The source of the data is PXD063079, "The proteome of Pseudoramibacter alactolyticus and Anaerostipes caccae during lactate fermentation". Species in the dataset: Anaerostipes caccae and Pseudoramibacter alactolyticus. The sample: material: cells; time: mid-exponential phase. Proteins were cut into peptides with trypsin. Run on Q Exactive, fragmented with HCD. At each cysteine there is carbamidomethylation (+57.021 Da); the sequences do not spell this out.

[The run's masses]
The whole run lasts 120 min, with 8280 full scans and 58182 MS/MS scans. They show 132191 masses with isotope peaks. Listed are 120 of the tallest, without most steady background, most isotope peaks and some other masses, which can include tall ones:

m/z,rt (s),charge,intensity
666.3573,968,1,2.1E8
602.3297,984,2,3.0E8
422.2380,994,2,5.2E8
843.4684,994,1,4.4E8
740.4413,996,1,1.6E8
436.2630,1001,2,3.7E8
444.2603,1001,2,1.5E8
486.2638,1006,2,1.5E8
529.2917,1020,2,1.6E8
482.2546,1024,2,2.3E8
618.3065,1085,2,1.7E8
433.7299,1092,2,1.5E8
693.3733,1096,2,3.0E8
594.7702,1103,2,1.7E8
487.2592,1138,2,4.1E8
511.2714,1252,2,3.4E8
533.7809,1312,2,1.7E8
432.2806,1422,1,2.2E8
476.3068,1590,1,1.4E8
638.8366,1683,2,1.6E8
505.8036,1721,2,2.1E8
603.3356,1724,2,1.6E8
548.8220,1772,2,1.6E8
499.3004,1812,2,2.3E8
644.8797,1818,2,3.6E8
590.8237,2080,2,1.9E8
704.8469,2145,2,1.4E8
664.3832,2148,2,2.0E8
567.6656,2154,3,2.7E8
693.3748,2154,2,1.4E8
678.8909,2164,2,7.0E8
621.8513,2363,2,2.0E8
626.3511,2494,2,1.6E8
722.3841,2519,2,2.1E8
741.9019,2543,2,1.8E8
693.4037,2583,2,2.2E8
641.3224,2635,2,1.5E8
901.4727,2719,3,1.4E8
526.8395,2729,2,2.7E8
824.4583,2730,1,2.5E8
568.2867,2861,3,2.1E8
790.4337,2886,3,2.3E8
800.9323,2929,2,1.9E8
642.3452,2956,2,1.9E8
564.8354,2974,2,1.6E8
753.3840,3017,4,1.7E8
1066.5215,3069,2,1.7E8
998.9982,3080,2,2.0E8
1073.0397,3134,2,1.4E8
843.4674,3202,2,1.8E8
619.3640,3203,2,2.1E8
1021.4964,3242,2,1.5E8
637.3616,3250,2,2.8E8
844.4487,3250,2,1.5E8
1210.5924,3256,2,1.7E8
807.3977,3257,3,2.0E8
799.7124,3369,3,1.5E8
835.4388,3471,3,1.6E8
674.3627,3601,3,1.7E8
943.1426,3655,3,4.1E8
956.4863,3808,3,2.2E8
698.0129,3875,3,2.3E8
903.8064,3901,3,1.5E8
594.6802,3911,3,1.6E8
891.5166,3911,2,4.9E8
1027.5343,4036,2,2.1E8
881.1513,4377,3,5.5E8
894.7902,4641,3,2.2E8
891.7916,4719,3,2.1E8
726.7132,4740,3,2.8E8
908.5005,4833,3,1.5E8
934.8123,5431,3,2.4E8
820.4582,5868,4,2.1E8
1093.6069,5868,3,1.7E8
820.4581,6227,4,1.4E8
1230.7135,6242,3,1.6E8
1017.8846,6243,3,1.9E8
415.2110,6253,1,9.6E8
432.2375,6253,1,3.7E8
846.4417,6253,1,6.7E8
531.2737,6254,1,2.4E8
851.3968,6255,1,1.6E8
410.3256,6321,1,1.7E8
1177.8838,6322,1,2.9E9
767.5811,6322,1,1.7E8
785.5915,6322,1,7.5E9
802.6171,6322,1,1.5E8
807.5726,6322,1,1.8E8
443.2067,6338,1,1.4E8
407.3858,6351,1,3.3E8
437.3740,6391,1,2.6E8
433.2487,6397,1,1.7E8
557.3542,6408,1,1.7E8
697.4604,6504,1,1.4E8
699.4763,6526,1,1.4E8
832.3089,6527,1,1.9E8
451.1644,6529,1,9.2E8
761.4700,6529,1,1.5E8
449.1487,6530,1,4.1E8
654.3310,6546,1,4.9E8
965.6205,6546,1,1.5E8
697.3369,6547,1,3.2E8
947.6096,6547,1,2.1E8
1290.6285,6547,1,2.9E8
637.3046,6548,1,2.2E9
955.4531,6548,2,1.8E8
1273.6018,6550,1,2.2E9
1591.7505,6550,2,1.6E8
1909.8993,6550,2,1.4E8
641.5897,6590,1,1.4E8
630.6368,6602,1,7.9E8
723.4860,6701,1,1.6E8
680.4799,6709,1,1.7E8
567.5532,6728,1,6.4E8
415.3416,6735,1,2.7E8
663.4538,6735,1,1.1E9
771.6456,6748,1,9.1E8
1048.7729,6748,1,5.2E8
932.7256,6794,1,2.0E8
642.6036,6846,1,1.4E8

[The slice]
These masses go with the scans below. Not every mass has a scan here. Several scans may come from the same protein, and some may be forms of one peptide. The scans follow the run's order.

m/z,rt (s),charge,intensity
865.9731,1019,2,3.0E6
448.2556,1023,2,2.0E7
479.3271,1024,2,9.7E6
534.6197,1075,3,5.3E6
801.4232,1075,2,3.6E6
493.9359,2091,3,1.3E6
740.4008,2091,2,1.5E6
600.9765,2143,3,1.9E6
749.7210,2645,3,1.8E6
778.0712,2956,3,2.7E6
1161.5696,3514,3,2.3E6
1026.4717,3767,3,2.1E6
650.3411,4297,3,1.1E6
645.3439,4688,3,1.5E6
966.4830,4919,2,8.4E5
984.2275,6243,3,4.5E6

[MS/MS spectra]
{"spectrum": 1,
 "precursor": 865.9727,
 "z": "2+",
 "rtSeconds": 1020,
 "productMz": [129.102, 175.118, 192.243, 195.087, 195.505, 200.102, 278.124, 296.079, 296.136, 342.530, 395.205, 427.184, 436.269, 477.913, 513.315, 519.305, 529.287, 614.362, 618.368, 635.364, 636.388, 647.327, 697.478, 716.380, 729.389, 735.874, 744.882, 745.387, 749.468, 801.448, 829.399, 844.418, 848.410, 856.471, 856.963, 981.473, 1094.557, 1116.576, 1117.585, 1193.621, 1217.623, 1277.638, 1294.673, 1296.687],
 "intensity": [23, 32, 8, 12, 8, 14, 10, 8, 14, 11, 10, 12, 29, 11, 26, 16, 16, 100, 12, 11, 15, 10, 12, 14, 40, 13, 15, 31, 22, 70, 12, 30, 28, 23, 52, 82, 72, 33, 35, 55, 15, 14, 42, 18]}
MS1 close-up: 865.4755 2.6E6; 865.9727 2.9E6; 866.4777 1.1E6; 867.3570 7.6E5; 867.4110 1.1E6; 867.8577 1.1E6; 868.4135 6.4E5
Peak labels: y5 614.362; y8 981.473; y9 1094.557; y10 1193.621; p-NH3 2+ 856.963; y11 1294.673; y6 729.389; b10 isotope 1117.585; b10 1116.576; y1 175.118; y13 2+ isotope 745.387; y7 844.418; b4 436.269; y4 513.315; p-H2O 2+ 856.471; b7 749.468; b12-H2O 1296.687; b5-H2O 519.305; y13 2+ 744.882; b11 1217.623; b6 636.388; y11-NH3 1277.638; internal GHT 296.136; y12 2+ 716.380; y13-H2O 2+ 735.874; internal GH 195.087; b6-H2O 618.368; internal GHTV 395.205; internal GHT-H2O 278.124
Best candidate: KIGHTVIHDDTPQIR picked at isotope +1
Confidence: 99%

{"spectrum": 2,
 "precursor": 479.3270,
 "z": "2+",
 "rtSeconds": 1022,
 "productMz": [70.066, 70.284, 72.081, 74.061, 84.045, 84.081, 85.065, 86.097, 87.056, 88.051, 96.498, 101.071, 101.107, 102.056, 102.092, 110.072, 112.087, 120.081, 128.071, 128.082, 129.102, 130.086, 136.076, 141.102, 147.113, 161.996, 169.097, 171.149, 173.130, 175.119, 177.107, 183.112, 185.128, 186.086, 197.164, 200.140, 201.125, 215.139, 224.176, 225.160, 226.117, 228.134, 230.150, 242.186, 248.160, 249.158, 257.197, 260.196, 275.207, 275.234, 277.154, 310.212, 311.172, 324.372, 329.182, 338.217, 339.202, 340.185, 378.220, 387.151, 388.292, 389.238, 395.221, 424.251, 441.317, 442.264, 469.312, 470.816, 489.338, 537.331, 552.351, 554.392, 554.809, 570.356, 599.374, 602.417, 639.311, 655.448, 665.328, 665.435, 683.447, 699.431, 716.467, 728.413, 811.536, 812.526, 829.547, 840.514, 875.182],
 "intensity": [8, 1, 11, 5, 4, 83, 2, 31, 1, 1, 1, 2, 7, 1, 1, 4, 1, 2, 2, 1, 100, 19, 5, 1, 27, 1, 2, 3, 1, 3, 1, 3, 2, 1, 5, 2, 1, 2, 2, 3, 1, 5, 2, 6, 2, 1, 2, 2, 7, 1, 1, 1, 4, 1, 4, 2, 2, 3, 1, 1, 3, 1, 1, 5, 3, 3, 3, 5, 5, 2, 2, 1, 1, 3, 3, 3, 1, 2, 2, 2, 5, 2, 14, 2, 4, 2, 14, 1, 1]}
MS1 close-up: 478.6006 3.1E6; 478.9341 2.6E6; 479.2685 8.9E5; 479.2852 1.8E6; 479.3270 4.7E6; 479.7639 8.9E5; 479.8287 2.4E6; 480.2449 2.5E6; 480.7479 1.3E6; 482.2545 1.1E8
Peak labels: y1-H2O 129.102; immonium K-NH3 84.081; immonium L/I 86.097; y1 147.113; y1-NH3 130.086; y6 716.467; y7 829.547; a1 101.107; y2 275.207; b2 242.186; immonium T 74.061; b6 683.447; p-NH3 2+ 470.816; y4 489.338; internal NIT-H2O 311.172; b7 811.536; internal NIT 329.182; b5 570.356; internal LNIT 442.264; y3 388.292; a4 441.317; b4 469.312; y5 602.417; b2-NH3 225.160; b3-NH3 339.202; y2-H2O 257.197; b5-H2O 552.351; b6-H2O 665.435; a6 655.448; y7-NH3 812.526; b2-H2O 224.176; y6-NH3 699.431; b3-H2O 338.217; immonium N 87.056
Best candidate: KLNITLKK
Confidence: 99%

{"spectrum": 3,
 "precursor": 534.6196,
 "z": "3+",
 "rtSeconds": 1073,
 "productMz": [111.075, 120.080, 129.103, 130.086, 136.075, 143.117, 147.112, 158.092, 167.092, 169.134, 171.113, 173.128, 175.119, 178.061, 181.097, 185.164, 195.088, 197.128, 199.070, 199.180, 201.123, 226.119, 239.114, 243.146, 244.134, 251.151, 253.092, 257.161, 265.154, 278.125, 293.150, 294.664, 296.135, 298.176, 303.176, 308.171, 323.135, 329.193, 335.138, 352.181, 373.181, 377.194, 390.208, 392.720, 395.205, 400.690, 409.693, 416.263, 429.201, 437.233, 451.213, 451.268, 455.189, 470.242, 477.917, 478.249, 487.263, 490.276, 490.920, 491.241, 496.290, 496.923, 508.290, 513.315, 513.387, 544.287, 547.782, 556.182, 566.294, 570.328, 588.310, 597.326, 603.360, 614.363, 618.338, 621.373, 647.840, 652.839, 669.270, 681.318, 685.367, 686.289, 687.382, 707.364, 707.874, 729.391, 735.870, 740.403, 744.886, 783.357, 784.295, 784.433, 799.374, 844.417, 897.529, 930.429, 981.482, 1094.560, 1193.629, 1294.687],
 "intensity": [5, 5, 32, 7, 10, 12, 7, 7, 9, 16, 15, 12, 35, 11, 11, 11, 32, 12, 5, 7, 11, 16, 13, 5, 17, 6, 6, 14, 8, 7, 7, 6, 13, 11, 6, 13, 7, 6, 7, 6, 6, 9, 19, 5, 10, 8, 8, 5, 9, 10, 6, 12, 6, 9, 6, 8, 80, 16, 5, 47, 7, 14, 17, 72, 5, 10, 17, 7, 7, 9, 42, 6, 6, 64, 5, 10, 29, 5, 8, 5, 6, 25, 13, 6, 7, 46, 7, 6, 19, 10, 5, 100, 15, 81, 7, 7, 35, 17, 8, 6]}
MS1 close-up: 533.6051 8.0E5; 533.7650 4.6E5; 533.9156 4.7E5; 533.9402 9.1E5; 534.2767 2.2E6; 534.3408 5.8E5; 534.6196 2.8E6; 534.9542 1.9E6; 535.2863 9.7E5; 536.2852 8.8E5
Peak labels: y7 844.417; y4 513.315; y5 614.363; y8 2+ 491.241; y6 729.391; y10-H2O 2+ 588.310; y1 175.119; y8 981.482; internal GH 195.088; y11 2+ 647.840; y13 2+ 744.886; y9 2+ 547.782; y9 1094.560; b5 508.290; b5-H2O 490.276; internal PQ 226.119; b2 171.113; y4 2+ 257.161; y13 3+ 496.923; internal GHT 296.135; internal HT 239.114; b3 308.171; a2 143.117; internal HTVI 451.268; internal TV-CO 173.128; internal TV 201.123; b6 621.373; internal GHTV 395.205; b8 2+ 437.233; internal GH-CO 167.092; y12 3+ isotope 478.249; y10 1193.629; y13-H2O 2+ 735.870; y1-NH3 158.092; internal GHT-H2O 278.125; y4-NH3 496.290; y11 1294.687; internal HD 253.092; y12-H2O 2+ 707.364; internal IH 251.151; y12 3+ 477.917; b6-H2O 603.360; y3 416.263
Best candidate: IGHTVIHDDTPQIR
Confidence: 99%

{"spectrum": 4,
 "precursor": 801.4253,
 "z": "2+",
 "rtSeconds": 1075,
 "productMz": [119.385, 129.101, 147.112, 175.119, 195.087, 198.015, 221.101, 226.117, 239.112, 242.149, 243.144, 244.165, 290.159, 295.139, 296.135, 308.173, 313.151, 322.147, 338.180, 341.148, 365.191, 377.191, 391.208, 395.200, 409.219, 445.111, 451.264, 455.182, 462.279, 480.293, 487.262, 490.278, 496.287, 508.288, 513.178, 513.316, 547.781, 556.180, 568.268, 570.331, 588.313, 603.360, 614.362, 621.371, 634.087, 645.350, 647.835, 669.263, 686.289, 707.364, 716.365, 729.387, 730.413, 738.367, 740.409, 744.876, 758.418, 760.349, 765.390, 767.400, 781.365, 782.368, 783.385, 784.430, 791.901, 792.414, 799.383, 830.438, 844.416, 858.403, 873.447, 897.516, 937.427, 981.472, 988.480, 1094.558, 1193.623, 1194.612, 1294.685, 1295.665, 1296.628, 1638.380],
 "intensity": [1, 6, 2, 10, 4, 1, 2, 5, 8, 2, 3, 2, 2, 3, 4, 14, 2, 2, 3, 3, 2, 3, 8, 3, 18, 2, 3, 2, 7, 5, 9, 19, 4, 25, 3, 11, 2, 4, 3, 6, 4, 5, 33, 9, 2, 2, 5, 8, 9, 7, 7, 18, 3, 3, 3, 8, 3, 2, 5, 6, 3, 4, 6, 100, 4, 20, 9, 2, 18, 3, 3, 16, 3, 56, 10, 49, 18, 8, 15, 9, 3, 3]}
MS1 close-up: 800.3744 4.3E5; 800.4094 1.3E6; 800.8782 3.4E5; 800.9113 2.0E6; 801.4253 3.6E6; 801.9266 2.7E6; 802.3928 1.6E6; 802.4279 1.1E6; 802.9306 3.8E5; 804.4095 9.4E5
Same neutral mass as scan 3, in a different charge state and at about the same time. Recurring here: that scan's y7, y8, y9, y9 2+, y10, y11, y11 2+ and y13 2+.
Peak labels: y8 981.472; y9 1094.558; y5 614.362; b5 508.288; p-H2O 2+ 792.414; b5-H2O 490.278; y10 1193.623; y6 729.387; y7 844.416; b4 409.219; y11 1294.685; b3 308.173; y4 513.316; y1 175.119; b9 988.480; b6 621.371; internal HT 239.112; y13 2+ 744.876; b4-H2O 391.208; y12 2+ 716.365; y12-H2O 2+ 707.364; internal PQ 226.117; y11 2+ 647.835; a5 480.293; b6-H2O 603.360; internal GH 195.087; y10-H2O 2+ 588.313; internal GHT 296.135; y4-NH3 496.287; b8 873.447; b7-H2O 740.409; b7 758.418; internal GHTV 395.200; b12-H2O 1296.628; internal HTV 338.180; internal HTVI 451.264; y9 2+ 547.781; internal HT-H2O 221.101; internal QI 242.149; b3-H2O 290.159
Best candidate: IGHTVIHDDTPQIR
Confidence: 99%

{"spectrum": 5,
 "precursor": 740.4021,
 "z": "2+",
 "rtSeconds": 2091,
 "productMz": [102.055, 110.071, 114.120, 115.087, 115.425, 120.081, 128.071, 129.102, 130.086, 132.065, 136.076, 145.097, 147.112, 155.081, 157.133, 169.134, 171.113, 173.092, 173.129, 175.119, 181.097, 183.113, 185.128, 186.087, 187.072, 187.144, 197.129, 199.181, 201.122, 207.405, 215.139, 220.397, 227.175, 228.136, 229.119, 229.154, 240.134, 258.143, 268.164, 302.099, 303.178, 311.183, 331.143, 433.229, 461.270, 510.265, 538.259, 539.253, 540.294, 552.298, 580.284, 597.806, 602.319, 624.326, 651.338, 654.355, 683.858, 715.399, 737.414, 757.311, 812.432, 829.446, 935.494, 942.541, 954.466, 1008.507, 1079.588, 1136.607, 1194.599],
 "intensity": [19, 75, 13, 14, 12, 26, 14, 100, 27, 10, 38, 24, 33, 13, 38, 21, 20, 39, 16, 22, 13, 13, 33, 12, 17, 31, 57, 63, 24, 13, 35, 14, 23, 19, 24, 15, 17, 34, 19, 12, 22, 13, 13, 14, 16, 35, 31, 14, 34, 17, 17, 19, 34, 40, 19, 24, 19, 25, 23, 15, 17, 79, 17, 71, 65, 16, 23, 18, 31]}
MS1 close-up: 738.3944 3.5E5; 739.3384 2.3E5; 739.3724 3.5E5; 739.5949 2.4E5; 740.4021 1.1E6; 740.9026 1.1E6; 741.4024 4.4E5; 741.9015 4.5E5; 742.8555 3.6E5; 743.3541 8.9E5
Peak labels: y8 829.446; immonium H 110.071; y9 942.541; b2 173.092; a5 510.265; y6 602.319; y10 2+ 540.294; b5 538.259; y11 1194.599; y7 715.399; y12 2+ 654.355; a2 145.097; y10 1079.588; y1 175.119; y3 303.178; b6 651.338; y11 2+ 597.806; b3-H2O 268.164; immonium E 102.055; b9 935.494; y8-NH3 812.432; b2-H2O 155.081
Best candidate: TALDHLNLGLEAGR
Confidence: 99%

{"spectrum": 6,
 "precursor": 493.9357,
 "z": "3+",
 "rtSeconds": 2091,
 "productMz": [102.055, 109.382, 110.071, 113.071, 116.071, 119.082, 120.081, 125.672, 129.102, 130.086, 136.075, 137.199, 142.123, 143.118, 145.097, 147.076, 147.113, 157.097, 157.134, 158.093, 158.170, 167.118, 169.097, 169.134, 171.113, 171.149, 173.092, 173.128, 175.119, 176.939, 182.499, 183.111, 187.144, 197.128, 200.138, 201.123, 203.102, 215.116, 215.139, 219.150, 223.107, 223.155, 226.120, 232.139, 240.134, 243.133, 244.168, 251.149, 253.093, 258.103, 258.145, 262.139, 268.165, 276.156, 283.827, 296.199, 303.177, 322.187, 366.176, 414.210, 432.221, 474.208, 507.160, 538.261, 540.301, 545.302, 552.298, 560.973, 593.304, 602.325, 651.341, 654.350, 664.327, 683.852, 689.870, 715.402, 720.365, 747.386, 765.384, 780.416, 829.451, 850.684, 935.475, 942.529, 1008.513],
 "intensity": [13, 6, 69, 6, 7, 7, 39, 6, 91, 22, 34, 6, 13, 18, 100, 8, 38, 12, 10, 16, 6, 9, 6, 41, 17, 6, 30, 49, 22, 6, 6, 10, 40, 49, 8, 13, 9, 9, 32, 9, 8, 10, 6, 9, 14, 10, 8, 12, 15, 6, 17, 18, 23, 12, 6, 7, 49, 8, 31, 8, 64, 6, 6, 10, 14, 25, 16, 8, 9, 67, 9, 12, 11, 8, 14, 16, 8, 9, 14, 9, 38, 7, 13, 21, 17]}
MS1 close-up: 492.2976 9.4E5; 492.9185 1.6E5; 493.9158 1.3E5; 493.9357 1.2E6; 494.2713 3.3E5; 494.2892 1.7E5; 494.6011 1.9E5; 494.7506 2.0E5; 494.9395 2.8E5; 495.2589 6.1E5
The same neutral mass as scan 5, at another charge and at about the same time. Recurring here: that scan's y1, y3, y6, y7, y8, y9, y10 2+ and y12 2+.
Peak labels: a2 145.097; immonium H 110.071; y6 602.325; y4 432.221; y3 303.177; y8 829.451; internal LE-CO 215.139; internal LDH 366.176; b2 173.092; y5 545.302; b3-H2O 268.165; y1 175.119; y9 942.529; internal LG-CO 143.118; internal LG 171.113; y7 715.402; y1-NH3 158.093; internal DH 253.093; y10 2+ 540.301; y13 2+ 689.870; b7 765.384; immonium E 102.055; y12 2+ 654.350; internal HL 251.149; b5 538.261; internal LE 243.133; internal HL-CO 223.155; y2 232.139; y2-NH3 215.116; b6 651.341; b7-H2O 747.386; y4-H2O 414.210
Best candidate: TALDHLNLGLEAGR
Confidence: 99%

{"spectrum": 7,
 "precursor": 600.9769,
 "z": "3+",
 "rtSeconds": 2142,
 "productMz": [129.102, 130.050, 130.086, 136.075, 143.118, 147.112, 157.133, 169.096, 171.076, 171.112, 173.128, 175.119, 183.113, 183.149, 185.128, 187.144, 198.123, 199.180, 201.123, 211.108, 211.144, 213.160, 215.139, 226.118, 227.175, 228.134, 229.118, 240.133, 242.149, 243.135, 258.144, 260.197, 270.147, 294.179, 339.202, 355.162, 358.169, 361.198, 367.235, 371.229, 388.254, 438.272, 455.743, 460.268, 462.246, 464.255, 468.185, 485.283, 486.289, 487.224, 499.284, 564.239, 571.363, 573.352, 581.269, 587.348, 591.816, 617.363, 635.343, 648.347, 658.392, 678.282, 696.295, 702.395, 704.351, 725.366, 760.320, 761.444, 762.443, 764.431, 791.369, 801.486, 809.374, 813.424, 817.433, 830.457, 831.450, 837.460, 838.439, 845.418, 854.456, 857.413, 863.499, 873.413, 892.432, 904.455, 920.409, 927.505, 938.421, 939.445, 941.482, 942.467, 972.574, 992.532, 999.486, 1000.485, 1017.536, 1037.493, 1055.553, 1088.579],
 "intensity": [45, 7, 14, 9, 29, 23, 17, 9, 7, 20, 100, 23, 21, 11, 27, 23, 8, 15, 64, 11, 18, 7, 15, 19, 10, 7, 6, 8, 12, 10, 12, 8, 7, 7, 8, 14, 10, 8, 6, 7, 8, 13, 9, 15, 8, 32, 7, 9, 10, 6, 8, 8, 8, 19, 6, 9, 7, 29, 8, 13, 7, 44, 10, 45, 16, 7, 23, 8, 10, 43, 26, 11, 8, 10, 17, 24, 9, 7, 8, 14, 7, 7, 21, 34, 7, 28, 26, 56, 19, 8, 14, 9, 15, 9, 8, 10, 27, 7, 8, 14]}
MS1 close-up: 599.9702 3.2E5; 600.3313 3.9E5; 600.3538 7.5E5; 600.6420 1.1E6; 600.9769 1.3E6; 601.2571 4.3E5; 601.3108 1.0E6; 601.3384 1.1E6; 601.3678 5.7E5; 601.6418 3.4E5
Peak labels: a2 201.123; y1-H2O 129.102; b6-H2O 678.282; y6 764.431; y5 617.363; b8-H2O 920.409; b7-H2O 791.369; y1 147.112; y7 863.499; b8 938.421; y1-NH3 130.086; b2-H2O 211.108; b6 696.295; y8 992.532; b5-H2O 564.239; y2 260.197; y3 388.254; y4-NH3 499.284; b7 809.374; y3-NH3 371.229; internal TDHN 468.185; b9 1037.493; b2 229.118
Best candidate: EVTDHNIEVFTQQLK
Confidence: 99%

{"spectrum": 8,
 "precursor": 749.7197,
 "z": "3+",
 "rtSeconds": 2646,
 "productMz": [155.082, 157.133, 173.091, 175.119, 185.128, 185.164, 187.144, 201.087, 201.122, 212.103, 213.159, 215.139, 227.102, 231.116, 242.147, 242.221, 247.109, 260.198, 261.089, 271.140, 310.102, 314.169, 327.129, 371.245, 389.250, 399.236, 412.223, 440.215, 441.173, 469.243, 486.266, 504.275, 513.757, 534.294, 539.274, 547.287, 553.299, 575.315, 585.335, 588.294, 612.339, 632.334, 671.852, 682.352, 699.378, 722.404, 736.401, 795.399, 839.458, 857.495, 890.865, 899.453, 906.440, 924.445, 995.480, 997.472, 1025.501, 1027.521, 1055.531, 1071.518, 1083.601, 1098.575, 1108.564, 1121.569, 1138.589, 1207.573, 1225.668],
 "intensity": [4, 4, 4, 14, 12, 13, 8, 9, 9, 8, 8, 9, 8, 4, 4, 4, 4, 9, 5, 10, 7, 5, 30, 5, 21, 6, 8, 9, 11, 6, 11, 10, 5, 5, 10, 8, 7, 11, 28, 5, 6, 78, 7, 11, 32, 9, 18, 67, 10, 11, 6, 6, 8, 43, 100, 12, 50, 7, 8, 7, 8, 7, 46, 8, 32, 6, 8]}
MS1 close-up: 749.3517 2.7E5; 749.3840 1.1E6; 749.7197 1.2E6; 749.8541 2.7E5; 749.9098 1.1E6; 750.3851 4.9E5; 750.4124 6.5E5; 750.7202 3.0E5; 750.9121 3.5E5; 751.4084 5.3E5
Peak labels: y9 995.480; y6 632.334; y7 795.399; b10 1025.501; y10 1108.564; y8 924.445; b11 1138.589; b7 699.378; internal PND 327.129; b6 585.335; y3 389.250; y1 175.119; internal IA 185.128; b7-NH3 682.352; internal NPND 441.173; y5 575.315; b5 486.266; y4 504.275; internal GNV 271.140; internal PNDI 440.215; internal AE 201.087; internal TL 215.139; internal TL-CO 187.144; internal NP 212.103; internal PNDII 553.299; b20-H2O 2+ 1027.521; internal KGNV 399.236; b5-NH3 469.243; internal IAE 314.169; internal AE-CO 173.091; internal IA-CO 157.133
Best candidate: SKGNVVNPNDIIAEYGADTLR picked at isotope +1
Confidence: 99%

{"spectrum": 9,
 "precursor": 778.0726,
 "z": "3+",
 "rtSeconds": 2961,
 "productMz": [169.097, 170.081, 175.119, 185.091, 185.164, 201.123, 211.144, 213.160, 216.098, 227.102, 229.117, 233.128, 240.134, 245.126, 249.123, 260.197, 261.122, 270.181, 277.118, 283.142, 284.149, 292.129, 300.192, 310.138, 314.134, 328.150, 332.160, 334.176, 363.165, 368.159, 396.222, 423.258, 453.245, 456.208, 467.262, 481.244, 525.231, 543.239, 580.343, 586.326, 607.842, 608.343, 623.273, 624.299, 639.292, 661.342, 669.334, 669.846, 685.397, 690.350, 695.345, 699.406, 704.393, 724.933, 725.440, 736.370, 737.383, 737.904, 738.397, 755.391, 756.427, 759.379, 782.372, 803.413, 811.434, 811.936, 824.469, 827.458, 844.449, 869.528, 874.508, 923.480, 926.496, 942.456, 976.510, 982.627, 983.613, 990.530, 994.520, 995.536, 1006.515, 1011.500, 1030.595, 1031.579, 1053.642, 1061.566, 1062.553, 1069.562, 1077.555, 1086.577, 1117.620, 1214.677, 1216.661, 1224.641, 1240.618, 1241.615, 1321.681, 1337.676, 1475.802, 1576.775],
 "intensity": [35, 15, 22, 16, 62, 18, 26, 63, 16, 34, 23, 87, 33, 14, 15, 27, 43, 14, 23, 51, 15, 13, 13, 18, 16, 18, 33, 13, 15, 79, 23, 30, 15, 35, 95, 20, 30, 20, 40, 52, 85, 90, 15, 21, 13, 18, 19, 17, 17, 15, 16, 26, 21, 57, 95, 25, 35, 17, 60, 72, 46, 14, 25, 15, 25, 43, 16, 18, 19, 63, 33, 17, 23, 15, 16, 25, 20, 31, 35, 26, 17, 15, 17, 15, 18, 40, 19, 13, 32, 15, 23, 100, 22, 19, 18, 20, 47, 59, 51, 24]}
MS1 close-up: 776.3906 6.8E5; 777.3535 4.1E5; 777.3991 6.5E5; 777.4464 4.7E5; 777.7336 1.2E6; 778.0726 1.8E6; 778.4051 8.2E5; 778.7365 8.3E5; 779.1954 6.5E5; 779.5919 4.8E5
Peak labels: y12 1214.677; y12 2+ isotope 608.343; y12 2+ 607.842; b3 368.159; a2 283.142; y15 2+ isotope 811.936; y8 874.508; y15 2+ 811.434; y11 1117.620; y1 175.119; y6 704.393; b4 481.244; y10 1030.595; y14 2+ 737.904; b20-H2O 2+ 1069.562
Best candidate: FYGLVEFPYPSGVGLHVGHVR picked at isotope +2
Confidence: 99%

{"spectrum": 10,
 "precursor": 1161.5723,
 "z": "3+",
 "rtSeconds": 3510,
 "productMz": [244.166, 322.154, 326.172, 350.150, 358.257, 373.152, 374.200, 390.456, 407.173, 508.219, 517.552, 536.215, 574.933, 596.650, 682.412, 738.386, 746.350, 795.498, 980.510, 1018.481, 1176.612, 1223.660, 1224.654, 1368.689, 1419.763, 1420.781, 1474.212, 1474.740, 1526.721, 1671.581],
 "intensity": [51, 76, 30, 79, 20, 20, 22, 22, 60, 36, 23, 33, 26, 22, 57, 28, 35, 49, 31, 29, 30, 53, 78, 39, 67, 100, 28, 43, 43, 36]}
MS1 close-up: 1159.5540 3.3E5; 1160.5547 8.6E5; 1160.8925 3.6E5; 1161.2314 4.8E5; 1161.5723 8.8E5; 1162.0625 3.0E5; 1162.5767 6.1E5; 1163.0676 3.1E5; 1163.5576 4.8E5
Peak labels: b2 350.150; y11 isotope 1224.654; a2 322.154; y13 1419.763; b3 407.173; y6 682.412; y11 1223.660; y2 244.166; y7 795.498; a4 508.219; b6 746.350; b4 536.215; internal VPE 326.172; internal WGE 373.152
Best candidate: YWGEPIPIVYCEHCGTVPVPESDLPVELPK picked at isotope +2
Confidence: 90%

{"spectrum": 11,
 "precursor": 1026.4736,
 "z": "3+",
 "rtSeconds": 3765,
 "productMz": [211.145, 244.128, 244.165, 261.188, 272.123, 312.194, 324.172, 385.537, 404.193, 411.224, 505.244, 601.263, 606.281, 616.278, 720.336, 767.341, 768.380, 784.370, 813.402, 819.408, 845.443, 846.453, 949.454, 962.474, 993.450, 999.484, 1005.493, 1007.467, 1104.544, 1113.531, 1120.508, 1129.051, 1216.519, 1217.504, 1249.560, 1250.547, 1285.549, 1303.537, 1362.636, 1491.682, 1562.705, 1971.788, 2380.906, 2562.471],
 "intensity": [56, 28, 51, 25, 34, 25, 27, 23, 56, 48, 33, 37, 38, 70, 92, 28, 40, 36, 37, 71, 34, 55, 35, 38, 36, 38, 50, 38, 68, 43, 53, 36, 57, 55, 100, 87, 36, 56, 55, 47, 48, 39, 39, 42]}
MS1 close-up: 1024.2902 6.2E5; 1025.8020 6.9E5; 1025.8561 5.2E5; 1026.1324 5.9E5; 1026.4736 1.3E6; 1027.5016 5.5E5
Peak labels: y10 1249.560; y6 720.336; y7 819.408; b5 616.278; b11 1216.519; internal PL 211.145; b12 1303.537; y3 404.193; y11 1362.636; y9 1120.508; y2 244.165; y8 1005.493; internal PLAE 411.224; y13 1562.705; y12 1491.682; y5 606.281; b12-H2O 1285.549; y4 505.244; b3 324.172
Best candidate: VSHYEPTDTGESPLAEIEDWVNTTCPK picked at isotope +2
Confidence: 99%

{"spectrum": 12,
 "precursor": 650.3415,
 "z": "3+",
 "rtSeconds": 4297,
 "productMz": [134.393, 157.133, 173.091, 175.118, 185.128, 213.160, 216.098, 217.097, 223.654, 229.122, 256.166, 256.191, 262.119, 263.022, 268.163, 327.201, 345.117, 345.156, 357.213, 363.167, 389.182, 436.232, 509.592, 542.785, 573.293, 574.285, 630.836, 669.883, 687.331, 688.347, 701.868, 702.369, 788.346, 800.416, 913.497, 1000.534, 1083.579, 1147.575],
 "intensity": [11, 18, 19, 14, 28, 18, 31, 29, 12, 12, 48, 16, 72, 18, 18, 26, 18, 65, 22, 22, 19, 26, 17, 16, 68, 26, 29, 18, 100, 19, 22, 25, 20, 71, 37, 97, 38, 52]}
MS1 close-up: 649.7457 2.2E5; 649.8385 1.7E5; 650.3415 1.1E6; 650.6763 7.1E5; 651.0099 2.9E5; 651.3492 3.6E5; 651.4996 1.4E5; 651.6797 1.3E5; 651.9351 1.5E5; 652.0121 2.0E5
Peak labels: y5 687.331; y8 1000.534; b2 262.119; y6 800.416; y4 573.293; b3-H2O 345.156; y9 1147.575; internal AIA 256.166; y7 913.497; internal NT 216.098; y10 2+ 630.836; internal AI 185.128; internal AIAA 327.201; y3 436.232; y9 2+ 574.285; y12 2+ isotope 702.369; b3 363.167; internal TAIA 357.213; y12 2+ 701.868; internal TA 173.091; internal AI-CO 157.133; y1 175.118
Best candidate: FNTAIAALM(ox)SLLNHFNR
Confidence: 99%

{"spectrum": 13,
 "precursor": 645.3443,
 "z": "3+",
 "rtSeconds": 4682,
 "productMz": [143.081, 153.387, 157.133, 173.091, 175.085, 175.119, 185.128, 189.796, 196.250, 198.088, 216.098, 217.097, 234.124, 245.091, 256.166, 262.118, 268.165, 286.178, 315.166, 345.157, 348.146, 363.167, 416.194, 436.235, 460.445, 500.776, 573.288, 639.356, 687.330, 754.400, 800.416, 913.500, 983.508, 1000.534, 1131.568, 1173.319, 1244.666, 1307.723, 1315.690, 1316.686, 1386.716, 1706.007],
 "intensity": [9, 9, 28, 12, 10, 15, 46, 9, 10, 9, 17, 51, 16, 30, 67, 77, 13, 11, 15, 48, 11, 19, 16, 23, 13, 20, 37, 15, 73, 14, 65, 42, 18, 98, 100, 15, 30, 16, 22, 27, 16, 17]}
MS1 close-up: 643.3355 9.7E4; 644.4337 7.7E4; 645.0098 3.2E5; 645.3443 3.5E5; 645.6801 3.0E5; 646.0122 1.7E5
Peak labels: y9 1131.568; y8 1000.534; b2 262.118; y5 687.330; internal AIA 256.166; y6 800.416; b3-H2O 345.157; internal AI 185.128; y7 913.500; y4 573.288; b2-NH3 245.091; y10 1244.666; internal AI-CO 157.133; y11 isotope 1316.686; y3 436.235; y11 1315.690; y8 2+ 500.776; b3 363.167; y8-NH3 983.508; internal NT 216.098; a2 234.124; y12 1386.716; b4-H2O 416.194; y1 175.119; internal TAI-H2O 268.165; internal TA 173.091; internal TAI 286.178; internal NT-H2O 198.088; internal AA 143.081
Best candidate: FNTAIAALMSLLNHFNR picked at isotope +1
Confidence: 99%

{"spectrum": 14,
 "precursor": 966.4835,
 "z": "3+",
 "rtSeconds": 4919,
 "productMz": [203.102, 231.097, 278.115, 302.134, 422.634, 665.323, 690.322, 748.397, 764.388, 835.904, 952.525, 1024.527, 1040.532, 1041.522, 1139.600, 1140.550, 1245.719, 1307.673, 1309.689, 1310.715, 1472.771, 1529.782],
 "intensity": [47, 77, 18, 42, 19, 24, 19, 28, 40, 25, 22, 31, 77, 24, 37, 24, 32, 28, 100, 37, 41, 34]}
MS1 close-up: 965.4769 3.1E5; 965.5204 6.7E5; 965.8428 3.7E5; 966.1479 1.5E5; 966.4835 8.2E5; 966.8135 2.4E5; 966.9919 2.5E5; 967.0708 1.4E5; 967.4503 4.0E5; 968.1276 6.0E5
Peak labels: no ion series assigned
Best candidate: unassigned

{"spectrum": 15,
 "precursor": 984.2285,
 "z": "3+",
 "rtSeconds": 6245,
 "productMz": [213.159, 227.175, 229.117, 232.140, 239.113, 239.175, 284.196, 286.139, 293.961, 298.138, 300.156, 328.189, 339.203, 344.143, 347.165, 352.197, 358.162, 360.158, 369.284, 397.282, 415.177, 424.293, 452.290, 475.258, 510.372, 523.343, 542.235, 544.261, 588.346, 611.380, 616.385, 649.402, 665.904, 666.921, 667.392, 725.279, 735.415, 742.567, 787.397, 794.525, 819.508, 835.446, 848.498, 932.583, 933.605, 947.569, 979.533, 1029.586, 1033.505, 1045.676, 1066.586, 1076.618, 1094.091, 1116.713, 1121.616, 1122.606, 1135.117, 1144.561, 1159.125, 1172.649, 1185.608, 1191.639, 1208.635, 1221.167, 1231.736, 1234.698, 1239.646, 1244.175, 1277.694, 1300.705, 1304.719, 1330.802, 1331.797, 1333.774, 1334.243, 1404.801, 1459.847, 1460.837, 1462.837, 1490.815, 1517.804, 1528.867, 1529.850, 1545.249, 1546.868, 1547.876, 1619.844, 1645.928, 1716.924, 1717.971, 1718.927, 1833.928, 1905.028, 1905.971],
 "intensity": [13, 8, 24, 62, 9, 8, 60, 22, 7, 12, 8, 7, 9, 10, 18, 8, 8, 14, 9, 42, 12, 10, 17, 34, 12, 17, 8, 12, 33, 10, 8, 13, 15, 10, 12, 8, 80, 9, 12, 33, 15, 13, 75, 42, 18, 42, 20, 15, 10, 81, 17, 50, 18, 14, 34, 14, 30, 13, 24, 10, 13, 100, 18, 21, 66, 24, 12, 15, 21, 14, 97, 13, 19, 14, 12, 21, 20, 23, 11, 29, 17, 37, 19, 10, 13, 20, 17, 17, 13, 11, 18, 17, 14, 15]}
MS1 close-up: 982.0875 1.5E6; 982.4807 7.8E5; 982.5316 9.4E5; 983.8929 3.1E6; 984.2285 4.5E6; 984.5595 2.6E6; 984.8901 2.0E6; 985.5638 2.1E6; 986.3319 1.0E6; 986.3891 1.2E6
Peak labels: y10 1191.639; y11 1304.719; b10 1045.676; y6 735.415; y7 848.498; b12 1231.736; y2 232.140; b3 284.196; y9 1076.618; b9 932.583; b4 397.282; y8 947.569; b15-H2O 1528.867; y4 475.258; y5 588.346; y13 1490.815; internal VE 229.117; internal ADV 286.139; b15 isotope 1547.876; b14 1459.847; b13 isotope 1331.797; y15 1718.927; y3 347.165; y16 1833.928; b16 1645.928; y14 1619.844; b10 2+ 523.343; b8 819.508; b13 2+ 665.904; y17 1905.028; b11 1116.713; internal LV 213.159; b13 1330.802; b15 1546.868; b5 510.372; b22-H2O 2+ 1172.649; internal DVE 344.143; internal TH 239.113; a4 369.284; internal LI 227.175; internal IAD 300.156; internal LDE 358.162; internal THL 352.197; b12 2+ 616.385
Best candidate: ALVLIATHLIADVESVLDEVIFIKDGR picked at isotope +1
Confidence: 99%

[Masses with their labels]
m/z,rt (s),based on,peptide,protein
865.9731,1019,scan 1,KIGHTVIHDDTPQIR picked at isotope +1,rpmD
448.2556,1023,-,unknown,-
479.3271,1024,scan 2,KLNITLKK,rpmD
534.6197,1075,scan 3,IGHTVIHDDTPQIR,rpmD
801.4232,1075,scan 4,IGHTVIHDDTPQIR,rpmD
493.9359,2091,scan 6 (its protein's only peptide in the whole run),TALDHLNLGLEAGR,"ABC transporter, ATP-binding protein (E6MDQ1) (rests on one peptide)"
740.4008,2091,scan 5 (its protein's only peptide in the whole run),TALDHLNLGLEAGR,"ABC transporter, ATP-binding protein (E6MDQ1) (rests on one peptide)"
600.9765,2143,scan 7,EVTDHNIEVFTQQLK,leuS
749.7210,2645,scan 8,SKGNVVNPNDIIAEYGADTLR picked at isotope +1,leuS
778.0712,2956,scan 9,FYGLVEFPYPSGVGLHVGHVR picked at isotope +2,leuS
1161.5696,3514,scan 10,YWGEPIPIVYCEHCGTVPVPESDLPVELPK picked at isotope +2,leuS
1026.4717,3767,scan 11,VSHYEPTDTGESPLAEIEDWVNTTCPK picked at isotope +2,leuS
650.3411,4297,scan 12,FNTAIAALM(ox)SLLNHFNR,leuS
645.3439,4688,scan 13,FNTAIAALMSLLNHFNR picked at isotope +1,leuS
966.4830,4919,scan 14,unknown,-
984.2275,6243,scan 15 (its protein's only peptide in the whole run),ALVLIATHLIADVESVLDEVIFIKDGR picked at isotope +1,"ABC transporter, ATP-binding protein (E6MDQ1) (rests on one peptide)"

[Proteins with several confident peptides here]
- Scans 1, 2, 3 and 4: 3 peptides of Large ribosomal subunit protein uL30 (rpmD, E6MHK8). These scans cover residues 4-11 and 31-45 of its 60 residues.
- Scans 5, 6 and 15: 2 peptides of ABC transporter, ATP-binding protein (HMP0721_0133, E6MDQ1). These scans cover residues 19-32 and 179-205 of its 233 residues.
- Scans 7, 8, 9, 10, 11, 12 and 13: 6 peptides of Leucine--tRNA ligase (leuS, E6MFM6). These scans cover residues 34-54, 99-113, 427-483, 585-605 and 672-688 of its 803 residues.